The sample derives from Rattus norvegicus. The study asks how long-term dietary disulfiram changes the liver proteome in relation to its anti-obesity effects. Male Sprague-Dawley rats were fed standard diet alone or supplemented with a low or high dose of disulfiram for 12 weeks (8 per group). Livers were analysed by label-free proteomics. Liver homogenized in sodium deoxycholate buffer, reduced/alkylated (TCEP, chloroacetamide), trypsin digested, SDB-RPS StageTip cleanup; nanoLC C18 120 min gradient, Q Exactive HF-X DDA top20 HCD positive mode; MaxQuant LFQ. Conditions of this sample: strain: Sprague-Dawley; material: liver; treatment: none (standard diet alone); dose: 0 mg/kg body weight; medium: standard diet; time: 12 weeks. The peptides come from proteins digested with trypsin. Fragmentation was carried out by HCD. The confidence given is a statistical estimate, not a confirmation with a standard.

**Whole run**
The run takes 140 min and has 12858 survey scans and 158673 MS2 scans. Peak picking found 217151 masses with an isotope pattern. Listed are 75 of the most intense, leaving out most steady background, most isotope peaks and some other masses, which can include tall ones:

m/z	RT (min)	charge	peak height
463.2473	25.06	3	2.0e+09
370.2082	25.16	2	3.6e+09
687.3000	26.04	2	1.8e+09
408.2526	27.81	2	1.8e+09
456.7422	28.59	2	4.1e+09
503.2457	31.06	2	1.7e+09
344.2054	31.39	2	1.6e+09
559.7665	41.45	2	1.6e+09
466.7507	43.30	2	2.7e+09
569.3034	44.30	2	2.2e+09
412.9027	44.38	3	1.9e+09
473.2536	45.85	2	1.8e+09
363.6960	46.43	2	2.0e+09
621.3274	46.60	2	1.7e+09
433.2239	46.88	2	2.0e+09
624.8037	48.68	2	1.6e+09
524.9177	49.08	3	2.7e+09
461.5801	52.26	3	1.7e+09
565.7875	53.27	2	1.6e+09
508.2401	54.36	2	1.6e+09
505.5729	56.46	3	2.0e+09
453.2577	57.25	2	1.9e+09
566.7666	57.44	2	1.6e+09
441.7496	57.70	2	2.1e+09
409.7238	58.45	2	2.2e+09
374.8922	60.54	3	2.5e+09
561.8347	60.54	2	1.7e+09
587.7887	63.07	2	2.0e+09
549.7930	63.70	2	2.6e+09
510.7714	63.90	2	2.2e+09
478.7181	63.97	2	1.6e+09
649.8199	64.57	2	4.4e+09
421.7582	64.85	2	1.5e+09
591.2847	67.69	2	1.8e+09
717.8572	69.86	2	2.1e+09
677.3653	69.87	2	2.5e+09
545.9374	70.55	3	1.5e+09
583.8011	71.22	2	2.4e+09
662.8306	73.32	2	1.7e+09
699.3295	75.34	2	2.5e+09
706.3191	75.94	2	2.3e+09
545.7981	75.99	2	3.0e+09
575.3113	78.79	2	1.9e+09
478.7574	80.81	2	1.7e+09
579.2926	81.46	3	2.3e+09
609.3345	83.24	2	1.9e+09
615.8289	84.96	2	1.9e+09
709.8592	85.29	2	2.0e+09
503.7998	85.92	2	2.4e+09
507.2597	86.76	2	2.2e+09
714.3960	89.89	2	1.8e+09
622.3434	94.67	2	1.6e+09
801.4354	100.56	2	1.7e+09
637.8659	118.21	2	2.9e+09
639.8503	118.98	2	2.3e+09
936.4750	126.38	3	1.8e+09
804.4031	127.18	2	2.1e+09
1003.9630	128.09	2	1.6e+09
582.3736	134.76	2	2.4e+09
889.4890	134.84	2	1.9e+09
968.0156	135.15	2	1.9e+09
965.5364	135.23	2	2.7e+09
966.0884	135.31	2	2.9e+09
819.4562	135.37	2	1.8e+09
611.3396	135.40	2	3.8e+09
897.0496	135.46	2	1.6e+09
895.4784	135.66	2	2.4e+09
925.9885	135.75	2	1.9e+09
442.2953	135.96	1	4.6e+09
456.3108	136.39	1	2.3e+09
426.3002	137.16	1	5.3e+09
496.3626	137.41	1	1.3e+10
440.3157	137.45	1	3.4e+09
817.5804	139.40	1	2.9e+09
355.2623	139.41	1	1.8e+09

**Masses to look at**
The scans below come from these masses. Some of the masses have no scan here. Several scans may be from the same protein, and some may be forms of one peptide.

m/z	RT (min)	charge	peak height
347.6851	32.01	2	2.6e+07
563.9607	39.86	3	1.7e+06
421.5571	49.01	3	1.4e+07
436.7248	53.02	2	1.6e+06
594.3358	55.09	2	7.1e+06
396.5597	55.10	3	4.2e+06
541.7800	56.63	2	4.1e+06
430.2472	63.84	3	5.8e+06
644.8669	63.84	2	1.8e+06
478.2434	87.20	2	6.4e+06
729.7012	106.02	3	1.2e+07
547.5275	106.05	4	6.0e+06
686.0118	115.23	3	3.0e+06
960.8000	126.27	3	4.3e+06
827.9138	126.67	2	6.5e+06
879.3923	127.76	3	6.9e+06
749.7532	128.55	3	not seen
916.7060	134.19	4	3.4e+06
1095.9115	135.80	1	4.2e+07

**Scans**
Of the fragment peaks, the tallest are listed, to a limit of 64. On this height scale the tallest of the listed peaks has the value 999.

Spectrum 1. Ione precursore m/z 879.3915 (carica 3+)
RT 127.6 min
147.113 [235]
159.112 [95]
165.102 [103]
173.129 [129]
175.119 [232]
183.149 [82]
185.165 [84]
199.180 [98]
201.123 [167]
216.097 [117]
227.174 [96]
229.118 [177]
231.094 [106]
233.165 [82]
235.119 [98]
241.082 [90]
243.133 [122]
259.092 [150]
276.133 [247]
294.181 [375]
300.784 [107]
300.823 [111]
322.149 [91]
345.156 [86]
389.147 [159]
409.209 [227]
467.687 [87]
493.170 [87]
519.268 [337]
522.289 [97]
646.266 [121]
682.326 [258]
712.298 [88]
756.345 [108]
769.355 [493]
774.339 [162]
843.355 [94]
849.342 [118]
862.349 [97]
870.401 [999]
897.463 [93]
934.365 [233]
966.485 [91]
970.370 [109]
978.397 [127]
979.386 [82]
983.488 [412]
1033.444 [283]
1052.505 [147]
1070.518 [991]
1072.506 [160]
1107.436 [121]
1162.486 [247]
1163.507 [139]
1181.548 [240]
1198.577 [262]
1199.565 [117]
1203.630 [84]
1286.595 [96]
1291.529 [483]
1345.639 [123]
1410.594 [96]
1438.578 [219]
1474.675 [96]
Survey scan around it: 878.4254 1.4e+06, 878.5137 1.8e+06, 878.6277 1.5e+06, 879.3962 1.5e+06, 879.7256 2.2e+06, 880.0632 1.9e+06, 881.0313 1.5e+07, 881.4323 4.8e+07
Labelled peaks:
147.113,y1+ +K
294.181,y2+ +F
409.209,y3+ +D
522.289,y4+ +L
682.326,y5+ +C(+57.02)
769.355,y6+ +S
870.401,y7+ +T
983.488,y8+ +L
1070.518,y9+ +S
1198.577,y10+ +Q
1345.639,y11+ +F
1474.675,y12+ +E
322.149,b3+ +SPH
774.339,b7+
934.365,b8+ +C(+57.02)
467.687,b8++
1033.444,b9+ +V
1162.486,b10+ +E
1291.529,b11+ +E
646.266,b11++
1438.578,b12+ +F
1052.505,y9-H2O+
1181.548,y10-NH3+
756.345,b7-H2O+
1163.507,b20-NH3++
1410.594,a12+
173.129,internal SL-CO
201.123,internal SL
216.097,internal QS
229.118,internal VE
235.119,internal PH
241.082,internal EE-H2O
259.092,internal EE
276.133,internal FQ
389.147,internal EC(+57.02)V
712.298,internal PPEEC(+57.02)V
Candidate sequences:
#1 SPHPPEEC(+57.02)VEEFQSLTSC(+57.02)LDFK (firm)
From: Apolipoprotein M (Apom, P14630)

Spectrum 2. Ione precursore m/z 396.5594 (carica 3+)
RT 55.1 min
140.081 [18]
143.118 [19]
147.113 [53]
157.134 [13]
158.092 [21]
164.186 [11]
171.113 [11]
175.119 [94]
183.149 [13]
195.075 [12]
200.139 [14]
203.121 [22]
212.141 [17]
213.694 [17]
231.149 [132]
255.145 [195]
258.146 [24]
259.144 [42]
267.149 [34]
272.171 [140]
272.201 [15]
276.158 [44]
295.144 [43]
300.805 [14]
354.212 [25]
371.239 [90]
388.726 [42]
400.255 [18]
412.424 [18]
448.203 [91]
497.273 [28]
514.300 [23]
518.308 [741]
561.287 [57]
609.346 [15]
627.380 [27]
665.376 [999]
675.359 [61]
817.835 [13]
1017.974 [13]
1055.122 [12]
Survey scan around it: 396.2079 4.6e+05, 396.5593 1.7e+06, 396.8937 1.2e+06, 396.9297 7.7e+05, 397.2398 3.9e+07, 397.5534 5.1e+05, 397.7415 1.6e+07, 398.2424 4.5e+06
Labelled peaks:
147.113,y1+ +K
276.158,y2+ +E
448.203,y4+ +GD
561.287,y5+ +L
200.139,b2+ +KA
400.255,b4+ +TV
514.300,b5+ +N
627.380,b6+ +L
258.146,y2-H2O+
497.273,b5-NH3+
Candidate sequences:
#1 KATVNLLGDEK (good)
From: Receptor expression-enhancing protein 5 (Reep5, B2RZ37)

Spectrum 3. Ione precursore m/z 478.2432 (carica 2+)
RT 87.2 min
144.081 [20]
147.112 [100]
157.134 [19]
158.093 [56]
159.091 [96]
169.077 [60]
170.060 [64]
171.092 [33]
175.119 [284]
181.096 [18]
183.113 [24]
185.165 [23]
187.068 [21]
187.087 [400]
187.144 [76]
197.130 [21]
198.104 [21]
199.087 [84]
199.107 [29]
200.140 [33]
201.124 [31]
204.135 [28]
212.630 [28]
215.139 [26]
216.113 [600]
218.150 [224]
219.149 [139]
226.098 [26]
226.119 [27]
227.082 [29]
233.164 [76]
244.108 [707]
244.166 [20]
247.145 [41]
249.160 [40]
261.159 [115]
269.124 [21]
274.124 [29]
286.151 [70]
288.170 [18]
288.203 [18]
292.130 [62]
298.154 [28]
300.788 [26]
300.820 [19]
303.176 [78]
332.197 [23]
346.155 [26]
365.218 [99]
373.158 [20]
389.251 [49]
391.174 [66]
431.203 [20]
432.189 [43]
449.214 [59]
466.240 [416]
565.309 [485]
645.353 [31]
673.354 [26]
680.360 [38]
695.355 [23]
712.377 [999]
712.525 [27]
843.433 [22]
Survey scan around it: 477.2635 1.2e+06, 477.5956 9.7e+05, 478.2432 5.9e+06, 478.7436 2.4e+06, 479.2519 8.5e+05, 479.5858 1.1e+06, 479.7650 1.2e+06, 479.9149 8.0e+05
Labelled peaks:
175.119,y1+ +R
303.176,y2+ +Q
466.240,y3+ +Y
565.309,y4+ +V
712.377,y5+ +F
244.108,b2+ +GW
391.174,b3+ +F
158.093,y1-NH3+
286.151,y2-NH3+
449.214,y3-NH3+
695.355,y5-NH3+
226.098,b2-H2O+
216.113,a2+
219.149,internal FV-CO
247.145,internal FV
292.130,internal YQ
159.091,immonium W
Candidate sequences:
#1 GWFVYQR (firm)
From: Insulin-degrading enzyme (Ide, P35559)

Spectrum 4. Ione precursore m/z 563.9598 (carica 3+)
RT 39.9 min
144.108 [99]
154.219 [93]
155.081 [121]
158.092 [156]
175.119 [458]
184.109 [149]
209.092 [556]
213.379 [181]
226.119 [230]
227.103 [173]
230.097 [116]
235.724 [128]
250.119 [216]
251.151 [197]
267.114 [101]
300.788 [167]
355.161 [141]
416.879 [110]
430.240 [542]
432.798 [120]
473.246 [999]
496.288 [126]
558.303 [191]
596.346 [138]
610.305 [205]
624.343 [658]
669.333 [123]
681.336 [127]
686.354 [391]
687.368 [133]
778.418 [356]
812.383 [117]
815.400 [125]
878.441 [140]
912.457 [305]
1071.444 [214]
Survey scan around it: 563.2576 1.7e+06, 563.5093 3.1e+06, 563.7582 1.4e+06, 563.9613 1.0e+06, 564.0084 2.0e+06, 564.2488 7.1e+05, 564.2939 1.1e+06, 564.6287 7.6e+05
Labelled peaks:
175.119,y1+ +R
430.240,y4+ +PSA
558.303,y5+ +Q
686.354,y6+ +Q
815.400,y7+ +E
912.457,y8+ +P
496.288,b4+
624.343,b5+ +Q
778.418,b7+ +PG
158.092,y1-NH3+
669.333,y6-NH3+
155.081,internal PG
209.092,internal PE-H2O
226.119,internal QP
227.103,internal PE
355.161,internal EQP
Candidate sequences:
#1 RPLEQPGPEQQPSAR (firm)
From: Vinexin (Sorbs3, A6HTJ5)

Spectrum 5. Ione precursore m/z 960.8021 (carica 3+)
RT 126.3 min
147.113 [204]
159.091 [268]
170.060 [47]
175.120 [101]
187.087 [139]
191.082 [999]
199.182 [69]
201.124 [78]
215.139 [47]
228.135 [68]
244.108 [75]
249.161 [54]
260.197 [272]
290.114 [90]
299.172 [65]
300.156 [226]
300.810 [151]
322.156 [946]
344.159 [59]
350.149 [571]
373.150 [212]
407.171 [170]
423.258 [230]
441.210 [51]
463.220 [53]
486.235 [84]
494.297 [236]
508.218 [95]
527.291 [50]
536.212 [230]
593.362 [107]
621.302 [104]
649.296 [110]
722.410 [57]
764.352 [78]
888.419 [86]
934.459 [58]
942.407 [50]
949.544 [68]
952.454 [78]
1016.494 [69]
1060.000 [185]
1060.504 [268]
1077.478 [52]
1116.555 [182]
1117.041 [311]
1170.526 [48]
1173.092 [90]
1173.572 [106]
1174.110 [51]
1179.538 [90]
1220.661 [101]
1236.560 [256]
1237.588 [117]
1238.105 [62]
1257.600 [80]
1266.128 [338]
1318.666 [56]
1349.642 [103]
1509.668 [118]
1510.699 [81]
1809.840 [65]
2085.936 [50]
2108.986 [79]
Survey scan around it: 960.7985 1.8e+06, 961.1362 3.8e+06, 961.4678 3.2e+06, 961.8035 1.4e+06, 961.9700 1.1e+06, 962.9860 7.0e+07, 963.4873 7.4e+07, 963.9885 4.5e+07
Labelled peaks:
147.113,y1+ +K
260.197,y2+ +L
423.258,y3+ +Y
494.297,y4+ +A
593.362,y5+ +V
722.410,y6+ +E
949.544,y8+ +NI
1220.661,y10+ +RD
888.419,y14++
952.454,y15++ +Q
1016.494,y16++ +Q
1060.000,y17++ +S
1116.555,y18++ +I
1173.092,y19++ +I
1266.128,y21++ +GE
350.149,b2+ +YW
407.171,b3+ +G
536.212,b4+ +E
649.296,b5+ +I
1318.666,y11-NH3+
1257.600,y21-NH3++
322.156,a2+
508.218,a4+
621.302,a5+
201.124,internal IS
228.135,internal NI
244.108,internal WG
300.156,internal GEI
344.159,internal SQQ
373.150,internal WGE
463.220,internal EVAY
486.235,internal WGEI
159.091,immonium W
1060.504,y17++ isotope
Candidate sequences:
#1 YWGEIISQQYNYDRDNIEVAYLK (firm)
From: Insulin-degrading enzyme (Ide, P35559)

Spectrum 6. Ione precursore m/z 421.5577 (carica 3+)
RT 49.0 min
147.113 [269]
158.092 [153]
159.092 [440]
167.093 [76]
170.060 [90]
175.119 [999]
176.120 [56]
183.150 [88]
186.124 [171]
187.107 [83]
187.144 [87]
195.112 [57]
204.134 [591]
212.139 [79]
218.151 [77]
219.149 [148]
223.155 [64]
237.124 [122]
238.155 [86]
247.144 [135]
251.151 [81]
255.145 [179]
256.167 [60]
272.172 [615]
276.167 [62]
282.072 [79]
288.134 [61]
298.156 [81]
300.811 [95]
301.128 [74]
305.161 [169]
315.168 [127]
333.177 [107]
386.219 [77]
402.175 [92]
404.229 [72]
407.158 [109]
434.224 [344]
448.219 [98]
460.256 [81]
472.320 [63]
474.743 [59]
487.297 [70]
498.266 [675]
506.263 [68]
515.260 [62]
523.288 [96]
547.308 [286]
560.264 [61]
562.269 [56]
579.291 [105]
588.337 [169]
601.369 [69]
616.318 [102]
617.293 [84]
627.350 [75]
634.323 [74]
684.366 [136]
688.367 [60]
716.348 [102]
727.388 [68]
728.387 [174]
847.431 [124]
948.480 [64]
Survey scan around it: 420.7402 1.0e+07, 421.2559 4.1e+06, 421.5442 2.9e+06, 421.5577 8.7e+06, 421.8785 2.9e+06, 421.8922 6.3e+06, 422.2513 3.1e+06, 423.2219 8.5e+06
Labelled peaks:
147.113,y1+ +K
204.134,y2+ +G
333.177,y3+ +E
167.093,y3++
434.224,y4+ +T
547.308,y5+ +L
684.366,y6+ +H
847.431,y7+ +Y
948.480,y8+ +T
474.743,y8++
158.092,b2++ +KW
579.291,b4+ +TY
716.348,b5+ +H
186.124,y2-H2O+
187.107,y2-NH3+
315.168,y3-H2O+
298.156,b2-NH3+
562.269,b4-NH3+
402.175,internal TYH
515.260,internal TYHL
159.092,immonium W
Candidate sequences:
#1 KWTYHLTEGK (firm)
From: Apolipoprotein M (Apom, P14630)

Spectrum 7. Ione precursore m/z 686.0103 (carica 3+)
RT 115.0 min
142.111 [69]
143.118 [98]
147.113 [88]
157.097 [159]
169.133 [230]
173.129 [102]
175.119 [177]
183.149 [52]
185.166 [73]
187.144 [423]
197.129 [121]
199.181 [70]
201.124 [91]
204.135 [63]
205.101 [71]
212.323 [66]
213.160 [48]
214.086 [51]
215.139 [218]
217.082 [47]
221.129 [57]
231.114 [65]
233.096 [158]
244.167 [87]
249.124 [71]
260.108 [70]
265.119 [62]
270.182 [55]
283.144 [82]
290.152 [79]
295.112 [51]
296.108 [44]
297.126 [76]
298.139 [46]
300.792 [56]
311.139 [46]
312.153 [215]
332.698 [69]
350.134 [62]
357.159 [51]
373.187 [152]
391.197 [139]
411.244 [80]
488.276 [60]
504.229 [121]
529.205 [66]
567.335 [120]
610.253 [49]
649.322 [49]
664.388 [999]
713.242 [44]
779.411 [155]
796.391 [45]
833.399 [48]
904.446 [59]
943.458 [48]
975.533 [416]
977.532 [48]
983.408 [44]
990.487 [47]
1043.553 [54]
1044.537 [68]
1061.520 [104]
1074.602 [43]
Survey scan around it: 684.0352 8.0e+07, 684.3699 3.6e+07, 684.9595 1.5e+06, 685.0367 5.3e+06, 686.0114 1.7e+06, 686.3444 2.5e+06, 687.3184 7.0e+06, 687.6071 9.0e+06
Labelled peaks:
175.119,y1+ +R
411.244,y3+ +VH
567.335,y5+ +GV
664.388,y6+ +P
332.698,y6++
779.411,y7+ +D
975.533,y9+ +PV
488.276,y9++
1074.602,y10+ +V
157.097,b2+ +GV
270.182,b3+ +L
312.153,internal DVP
350.134,internal SDF
Candidate sequences:
#1 GVLSDFM(+15.99)TDVPVDPGVVHR (firm)
From: Tumor protein D54 (Tpd52l2, Q6PCT3)

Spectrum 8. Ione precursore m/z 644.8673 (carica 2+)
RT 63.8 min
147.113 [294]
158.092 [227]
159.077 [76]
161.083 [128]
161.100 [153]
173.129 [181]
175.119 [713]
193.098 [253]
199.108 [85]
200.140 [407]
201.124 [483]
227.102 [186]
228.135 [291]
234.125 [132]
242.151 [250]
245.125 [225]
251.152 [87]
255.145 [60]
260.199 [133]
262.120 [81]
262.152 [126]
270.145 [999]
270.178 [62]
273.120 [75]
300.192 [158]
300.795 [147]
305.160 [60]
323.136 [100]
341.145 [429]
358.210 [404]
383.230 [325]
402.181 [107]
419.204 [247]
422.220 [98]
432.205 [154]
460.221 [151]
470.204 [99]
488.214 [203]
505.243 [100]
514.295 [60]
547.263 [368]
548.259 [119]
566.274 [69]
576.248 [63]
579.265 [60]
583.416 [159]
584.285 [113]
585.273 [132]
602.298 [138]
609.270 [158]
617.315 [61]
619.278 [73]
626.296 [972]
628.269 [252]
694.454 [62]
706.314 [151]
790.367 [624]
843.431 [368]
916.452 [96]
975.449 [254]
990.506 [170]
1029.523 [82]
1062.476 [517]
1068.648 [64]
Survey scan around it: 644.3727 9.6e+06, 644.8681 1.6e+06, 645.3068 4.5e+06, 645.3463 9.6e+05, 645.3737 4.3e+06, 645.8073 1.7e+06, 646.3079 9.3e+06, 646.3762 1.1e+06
Labelled peaks:
147.113,y1+ +K
260.199,y2+ +L
583.416,y5+ +PIL
1068.648,y9+
706.314,b6+
402.181,b7++ +P
916.452,b8+ +I
1029.523,b9+ +L
694.454,y6-NH3+
193.098,a2+
Candidate sequences:
#1 GYNDKQPILLK (good)
From: Insulin-degrading enzyme (Ide, P35559)
Probable second peptide in the scan: NLSGQPNFPC(+57.02)R [z=2] - y1+ 175.119, b2+ 228.135, y3+ 432.205, y6+ 790.367, y8+ 975.449, y9+ 1062.476

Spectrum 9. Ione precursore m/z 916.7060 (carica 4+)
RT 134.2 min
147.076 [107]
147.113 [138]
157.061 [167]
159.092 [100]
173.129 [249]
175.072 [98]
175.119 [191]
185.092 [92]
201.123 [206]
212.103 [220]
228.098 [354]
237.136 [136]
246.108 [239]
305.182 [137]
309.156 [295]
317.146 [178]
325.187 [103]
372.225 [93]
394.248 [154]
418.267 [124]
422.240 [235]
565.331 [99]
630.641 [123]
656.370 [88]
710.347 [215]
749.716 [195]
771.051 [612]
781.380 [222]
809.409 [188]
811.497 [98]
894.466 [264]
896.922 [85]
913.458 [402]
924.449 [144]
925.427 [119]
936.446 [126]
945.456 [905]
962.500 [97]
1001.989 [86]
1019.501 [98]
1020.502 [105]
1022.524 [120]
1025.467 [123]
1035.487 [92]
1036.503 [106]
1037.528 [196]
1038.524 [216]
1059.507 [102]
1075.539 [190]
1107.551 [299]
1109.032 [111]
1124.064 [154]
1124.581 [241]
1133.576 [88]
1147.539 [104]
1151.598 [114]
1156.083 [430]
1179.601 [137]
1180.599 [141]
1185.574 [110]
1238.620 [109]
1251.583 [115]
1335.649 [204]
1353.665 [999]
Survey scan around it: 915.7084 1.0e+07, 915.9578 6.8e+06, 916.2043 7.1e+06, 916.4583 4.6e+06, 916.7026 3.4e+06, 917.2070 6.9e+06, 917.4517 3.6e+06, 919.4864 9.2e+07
Labelled peaks:
147.113,y1+ +K
305.182,y3+ +GT
418.267,y4+ +L
565.331,y5+ +F
962.500,y8+ +HM(+15.99)L
1251.583,y10+ +C(+57.02)E
896.922,y15++
945.456,y16++ +P
630.641,y16+++
1001.989,y17++ +I
1107.551,y19++ +PN
1156.083,y20++ +P
771.051,y20+++
175.072,b2+ +SS
246.108,b3+ +A
317.146,b4+ +A
781.380,b8+
894.466,b9+ +I
1038.524,b11+ +GS
1151.598,b12+ +L
1238.620,b13+ +S
1353.665,b14+ +D
1133.576,b23++
201.123,y4-NH3++
913.458,y16-CH4SO++
936.446,y16-H2O++
157.061,b2-H2O+
228.098,b3-H2O+
1020.502,b11-H2O+
1335.649,b14-H2O+
1124.581,b23-H2O++
147.076,a2+
212.103,internal PN
237.136,internal VH
309.156,internal PPN
325.187,internal PNI
422.240,internal PPNI
Candidate sequences:
#1 SSAALDVHIGSLSDPPNIPGLSHFC(+57.02)EHM(+15.99)LFLGTK (firm)
From: Insulin-degrading enzyme (Ide, P35559)

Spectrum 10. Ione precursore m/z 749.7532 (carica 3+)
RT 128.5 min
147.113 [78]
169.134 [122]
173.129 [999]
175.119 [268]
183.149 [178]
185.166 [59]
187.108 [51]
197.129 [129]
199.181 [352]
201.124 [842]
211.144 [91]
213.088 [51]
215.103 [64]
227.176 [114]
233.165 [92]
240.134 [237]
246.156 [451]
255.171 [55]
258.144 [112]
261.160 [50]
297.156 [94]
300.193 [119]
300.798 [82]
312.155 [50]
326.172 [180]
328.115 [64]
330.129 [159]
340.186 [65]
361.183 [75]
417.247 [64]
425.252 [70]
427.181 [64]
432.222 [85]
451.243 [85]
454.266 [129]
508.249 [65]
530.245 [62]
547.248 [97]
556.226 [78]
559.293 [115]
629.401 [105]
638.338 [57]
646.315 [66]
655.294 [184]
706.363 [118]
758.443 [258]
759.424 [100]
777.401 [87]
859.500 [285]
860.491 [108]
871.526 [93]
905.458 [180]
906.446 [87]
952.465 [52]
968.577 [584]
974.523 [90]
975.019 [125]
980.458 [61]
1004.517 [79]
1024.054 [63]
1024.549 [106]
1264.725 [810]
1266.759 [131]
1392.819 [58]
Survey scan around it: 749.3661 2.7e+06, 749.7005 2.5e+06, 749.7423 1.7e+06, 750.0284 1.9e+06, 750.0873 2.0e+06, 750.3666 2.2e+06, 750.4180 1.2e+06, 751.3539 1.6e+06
Labelled peaks:
175.119,y1+ +R
417.247,y3+ +LE
629.401,y5+ +VL
758.443,y6+ +E
871.526,y7+ +I
968.577,y8+ +P
1264.725,y11+ +PAQ
1392.819,y12+ +K
859.500,y15++ +PVE
974.523,y17++ +DD
1024.054,y18++ +V
201.124,b2+ +SL
300.193,b3+ +V
530.245,b5+ +DD
173.129,a2+
169.134,internal PV-CO
183.149,internal PI-CO
187.108,internal VD-CO
197.129,internal PV
199.181,internal LL-CO
211.144,internal PI
213.088,internal DP
215.103,internal VD
227.176,internal LL
240.134,internal EK-H2O
258.144,internal EK
297.156,internal PAQ
312.155,internal DPV
326.172,internal PVE
328.115,internal DDP
330.129,internal VDD
340.186,internal PIE
425.252,internal KPAQ
427.181,internal VDDP
454.266,internal PVEK
975.019,y17++ isotope
1024.549,y18++ isotope
Candidate sequences:
#1 SLVDDPVEKPAQPIEVLLER (good)
From: Vinexin (Sorbs3, A6HTJ5)

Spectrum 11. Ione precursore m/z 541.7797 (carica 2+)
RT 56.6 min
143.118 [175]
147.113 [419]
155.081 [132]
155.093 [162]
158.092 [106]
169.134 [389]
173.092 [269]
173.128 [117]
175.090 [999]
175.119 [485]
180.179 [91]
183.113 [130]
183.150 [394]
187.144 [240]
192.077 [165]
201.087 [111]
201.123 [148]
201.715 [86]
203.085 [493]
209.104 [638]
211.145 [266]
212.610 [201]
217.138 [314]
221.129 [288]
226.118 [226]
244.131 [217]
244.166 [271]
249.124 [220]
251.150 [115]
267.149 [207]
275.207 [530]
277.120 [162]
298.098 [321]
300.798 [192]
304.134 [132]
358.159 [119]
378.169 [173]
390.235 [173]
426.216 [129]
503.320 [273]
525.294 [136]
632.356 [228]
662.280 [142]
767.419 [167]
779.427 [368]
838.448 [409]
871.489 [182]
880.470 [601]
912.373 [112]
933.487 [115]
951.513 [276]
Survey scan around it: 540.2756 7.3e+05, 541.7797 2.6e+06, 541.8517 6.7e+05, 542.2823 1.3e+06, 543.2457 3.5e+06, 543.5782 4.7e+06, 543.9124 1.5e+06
Labelled peaks:
147.113,y1+ +K
275.207,y2+ +K
390.235,y3+ +D
503.320,y4+ +I
632.356,y5+ +E
779.427,y6+ +F
880.470,y7+ +T
951.513,y8+ +A
203.085,b2+ +MA
304.134,b3+ +T
933.487,y8-H2O+
175.090,a2+
358.159,internal EID
378.169,internal TFE
Candidate sequences:
#1 MATFEIDKK (firm)
From: Insulin-degrading enzyme (Ide, P35559)

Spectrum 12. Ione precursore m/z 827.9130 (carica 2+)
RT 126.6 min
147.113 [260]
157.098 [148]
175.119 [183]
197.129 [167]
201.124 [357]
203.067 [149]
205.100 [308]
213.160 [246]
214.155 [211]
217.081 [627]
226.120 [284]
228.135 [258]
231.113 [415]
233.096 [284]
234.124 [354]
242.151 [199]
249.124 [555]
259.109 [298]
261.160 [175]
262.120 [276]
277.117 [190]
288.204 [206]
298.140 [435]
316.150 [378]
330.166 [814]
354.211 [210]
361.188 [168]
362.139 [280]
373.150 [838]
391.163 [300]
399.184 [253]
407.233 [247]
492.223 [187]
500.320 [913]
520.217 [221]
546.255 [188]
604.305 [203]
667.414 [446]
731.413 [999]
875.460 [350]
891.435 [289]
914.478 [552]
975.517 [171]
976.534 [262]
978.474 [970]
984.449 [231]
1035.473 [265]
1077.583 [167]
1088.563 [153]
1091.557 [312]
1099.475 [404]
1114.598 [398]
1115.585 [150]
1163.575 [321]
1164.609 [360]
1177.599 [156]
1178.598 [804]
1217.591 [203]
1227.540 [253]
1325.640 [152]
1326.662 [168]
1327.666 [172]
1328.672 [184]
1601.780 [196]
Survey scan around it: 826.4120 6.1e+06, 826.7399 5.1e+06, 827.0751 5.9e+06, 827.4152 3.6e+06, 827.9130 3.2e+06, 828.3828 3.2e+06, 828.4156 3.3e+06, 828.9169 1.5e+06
Labelled peaks:
147.113,y1+ +K
407.233,y3+ +M(+15.99)L
731.413,y7+
891.435,y8+ +C(+57.02)
978.474,y9+ +S
1091.557,y10+ +I
1178.598,y11+ +S
217.081,b2+ +TD
330.166,b3+ +L
667.414,y7-CH4SO+
914.478,y9-CH4SO+
1114.598,y11-CH4SO+
546.255,b5-H2O+
228.135,internal GGI
Candidate sequences:
#1 TDLFSISC(+57.02)PGGIM(+15.99)LK (firm)
From: Apolipoprotein M (Apom, P14630)

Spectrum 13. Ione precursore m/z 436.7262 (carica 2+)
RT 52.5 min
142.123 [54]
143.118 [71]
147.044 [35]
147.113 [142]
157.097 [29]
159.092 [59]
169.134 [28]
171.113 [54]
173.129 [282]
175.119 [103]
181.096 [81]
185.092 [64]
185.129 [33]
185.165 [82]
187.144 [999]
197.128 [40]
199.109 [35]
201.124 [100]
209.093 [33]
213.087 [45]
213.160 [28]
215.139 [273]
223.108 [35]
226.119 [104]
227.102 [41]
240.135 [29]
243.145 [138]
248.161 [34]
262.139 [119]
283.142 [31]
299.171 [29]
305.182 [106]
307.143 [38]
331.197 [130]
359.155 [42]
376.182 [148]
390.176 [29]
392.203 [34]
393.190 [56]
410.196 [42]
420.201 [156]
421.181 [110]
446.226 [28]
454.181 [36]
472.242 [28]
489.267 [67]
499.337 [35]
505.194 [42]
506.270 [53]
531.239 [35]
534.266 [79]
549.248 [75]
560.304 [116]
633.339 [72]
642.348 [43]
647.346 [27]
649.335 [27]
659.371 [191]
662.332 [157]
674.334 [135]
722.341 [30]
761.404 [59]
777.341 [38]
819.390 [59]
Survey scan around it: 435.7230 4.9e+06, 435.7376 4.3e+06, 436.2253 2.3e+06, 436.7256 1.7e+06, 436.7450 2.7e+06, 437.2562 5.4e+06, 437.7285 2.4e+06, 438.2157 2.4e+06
Labelled peaks:
147.113,y1+ +K
248.161,y2+ +T
305.182,y3+ +G
299.171,b4+
Candidate sequences:
#1 GGLAGPDGTK (fair)
#2 GQIGPTGDK (speculative)
The evidence is split between these peptides.
From: E3 ubiquitin-protein ligase HERC2 (Herc2, A0A0G2JUC9), if the peptide is right

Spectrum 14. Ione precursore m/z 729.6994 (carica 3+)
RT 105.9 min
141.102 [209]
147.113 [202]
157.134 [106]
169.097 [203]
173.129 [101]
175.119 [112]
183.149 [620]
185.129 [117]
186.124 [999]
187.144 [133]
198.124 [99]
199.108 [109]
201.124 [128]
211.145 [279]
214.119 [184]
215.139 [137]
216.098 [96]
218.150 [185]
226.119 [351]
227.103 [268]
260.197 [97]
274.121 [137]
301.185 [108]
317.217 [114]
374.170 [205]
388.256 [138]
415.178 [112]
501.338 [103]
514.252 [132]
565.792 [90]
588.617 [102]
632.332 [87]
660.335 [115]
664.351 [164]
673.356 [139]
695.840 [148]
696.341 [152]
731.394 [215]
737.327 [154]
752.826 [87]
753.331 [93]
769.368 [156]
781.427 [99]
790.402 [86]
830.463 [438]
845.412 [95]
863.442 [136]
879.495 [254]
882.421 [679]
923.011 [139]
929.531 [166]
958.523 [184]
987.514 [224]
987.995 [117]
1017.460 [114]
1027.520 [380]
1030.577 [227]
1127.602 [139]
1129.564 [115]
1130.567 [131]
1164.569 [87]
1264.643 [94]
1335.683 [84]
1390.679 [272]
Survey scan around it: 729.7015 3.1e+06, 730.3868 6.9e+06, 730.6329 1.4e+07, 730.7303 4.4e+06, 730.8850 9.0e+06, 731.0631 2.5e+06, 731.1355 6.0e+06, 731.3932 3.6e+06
Labelled peaks:
147.113,y1+ +K
260.197,y2+ +L
1027.520,y8+
1164.569,y9+ +H
1390.679,y11+ +PE
695.840,y11++
769.368,y12++ +F
882.421,y14++ +PE
214.119,b2+ +NV
186.124,a2+
374.170,internal PEF
737.327,internal PEFPEH
696.341,y11++ isotope
Candidate sequences:
#1 NVPLPEFPEHPFQEEHLK (good)
From: Insulin-degrading enzyme (Ide, P35559)

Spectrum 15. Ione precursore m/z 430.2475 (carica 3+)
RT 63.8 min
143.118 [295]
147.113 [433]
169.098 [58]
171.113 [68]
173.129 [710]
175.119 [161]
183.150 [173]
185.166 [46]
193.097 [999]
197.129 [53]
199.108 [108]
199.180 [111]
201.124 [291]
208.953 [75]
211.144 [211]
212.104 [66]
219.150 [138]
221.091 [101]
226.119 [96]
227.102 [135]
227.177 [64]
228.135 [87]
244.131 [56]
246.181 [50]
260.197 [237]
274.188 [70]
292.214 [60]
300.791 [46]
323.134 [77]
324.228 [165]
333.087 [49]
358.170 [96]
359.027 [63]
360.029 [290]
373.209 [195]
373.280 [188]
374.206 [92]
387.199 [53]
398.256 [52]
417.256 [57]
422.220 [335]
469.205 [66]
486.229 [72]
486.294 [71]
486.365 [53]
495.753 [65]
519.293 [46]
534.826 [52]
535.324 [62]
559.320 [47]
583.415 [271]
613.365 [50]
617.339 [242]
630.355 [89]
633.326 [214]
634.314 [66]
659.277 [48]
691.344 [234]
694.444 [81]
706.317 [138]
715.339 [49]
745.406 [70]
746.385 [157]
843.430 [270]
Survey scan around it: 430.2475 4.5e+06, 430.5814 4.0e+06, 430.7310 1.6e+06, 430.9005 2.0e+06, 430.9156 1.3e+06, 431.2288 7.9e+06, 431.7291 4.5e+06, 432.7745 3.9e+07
Same neutral mass as scan 8, at another charge and at about the same time. Shared peaks include that scan's b6+, y1+, y2+ and y5+.
Labelled peaks:
147.113,y1+ +K
260.197,y2+ +L
373.280,y3+ +L
486.365,y4+ +I
583.415,y5+ +P
292.214,y5++
534.826,y9++
221.091,b2+ +GY
706.317,b6+
694.444,y6-NH3+
193.097,a2+
324.228,internal PIL
358.170,internal NDK
486.229,internal NDKQ
535.324,y9++ isotope
Candidate sequences:
#1 GYNDKQPILLK (firm)
From: Insulin-degrading enzyme (Ide, P35559)
Probable second peptide in the scan: GGIM(+15.99)LPEK [z=2] - b3+ 228.135, y3+ 373.209, y4+ 486.294, y5+ 633.326

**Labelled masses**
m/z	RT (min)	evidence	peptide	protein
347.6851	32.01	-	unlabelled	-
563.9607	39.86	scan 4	RPLEQPGPEQQPSAR	Sorbs3
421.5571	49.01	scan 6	KWTYHLTEGK	Apom
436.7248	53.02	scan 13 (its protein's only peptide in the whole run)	GGLAGPDGTK (uncertain)	Herc2, if the peptide is right (rests on one peptide)
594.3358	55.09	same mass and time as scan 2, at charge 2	KATVNLLGDEK	Reep5
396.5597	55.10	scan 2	KATVNLLGDEK	Reep5
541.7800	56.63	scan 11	MATFEIDKK	Ide
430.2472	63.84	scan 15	GYNDKQPILLK	Ide
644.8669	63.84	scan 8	GYNDKQPILLK	Ide
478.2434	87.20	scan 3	GWFVYQR	Ide
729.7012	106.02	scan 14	NVPLPEFPEHPFQEEHLK	Ide
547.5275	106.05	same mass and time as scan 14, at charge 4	NVPLPEFPEHPFQEEHLK	Ide
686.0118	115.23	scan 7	GVLSDFM(+15.99)TDVPVDPGVVHR	Tpd52l2
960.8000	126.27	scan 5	YWGEIISQQYNYDRDNIEVAYLK	Ide
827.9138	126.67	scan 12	TDLFSISC(+57.02)PGGIM(+15.99)LK	Apom
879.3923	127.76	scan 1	SPHPPEEC(+57.02)VEEFQSLTSC(+57.02)LDFK	Apom
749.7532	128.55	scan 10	SLVDDPVEKPAQPIEVLLER	Sorbs3
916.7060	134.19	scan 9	SSAALDVHIGSLSDPPNIPGLSHFC(+57.02)EHM(+15.99)LFLGTK	Ide
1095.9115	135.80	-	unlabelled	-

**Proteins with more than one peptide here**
- Scans 1, 6 and 12: 3 peptides of Apolipoprotein M (Apom, P14630). These scans cover residues 99-108, 123-137 and 152-173 of its 190 residues.
- Scans 3, 5, 8, 9, 11, 14 and 15: 6 peptides of Insulin-degrading enzyme (Ide, P35559). These scans cover residues 86-119, 282-299, 633-643, 649-657, 775-781 and 907-929 of its 1019 residues.
- Scans 4 and 10: 2 peptides of Vinexin (Sorbs3, A6HTJ5). These scans cover residues 315-334 and 365-379 of its 733 residues.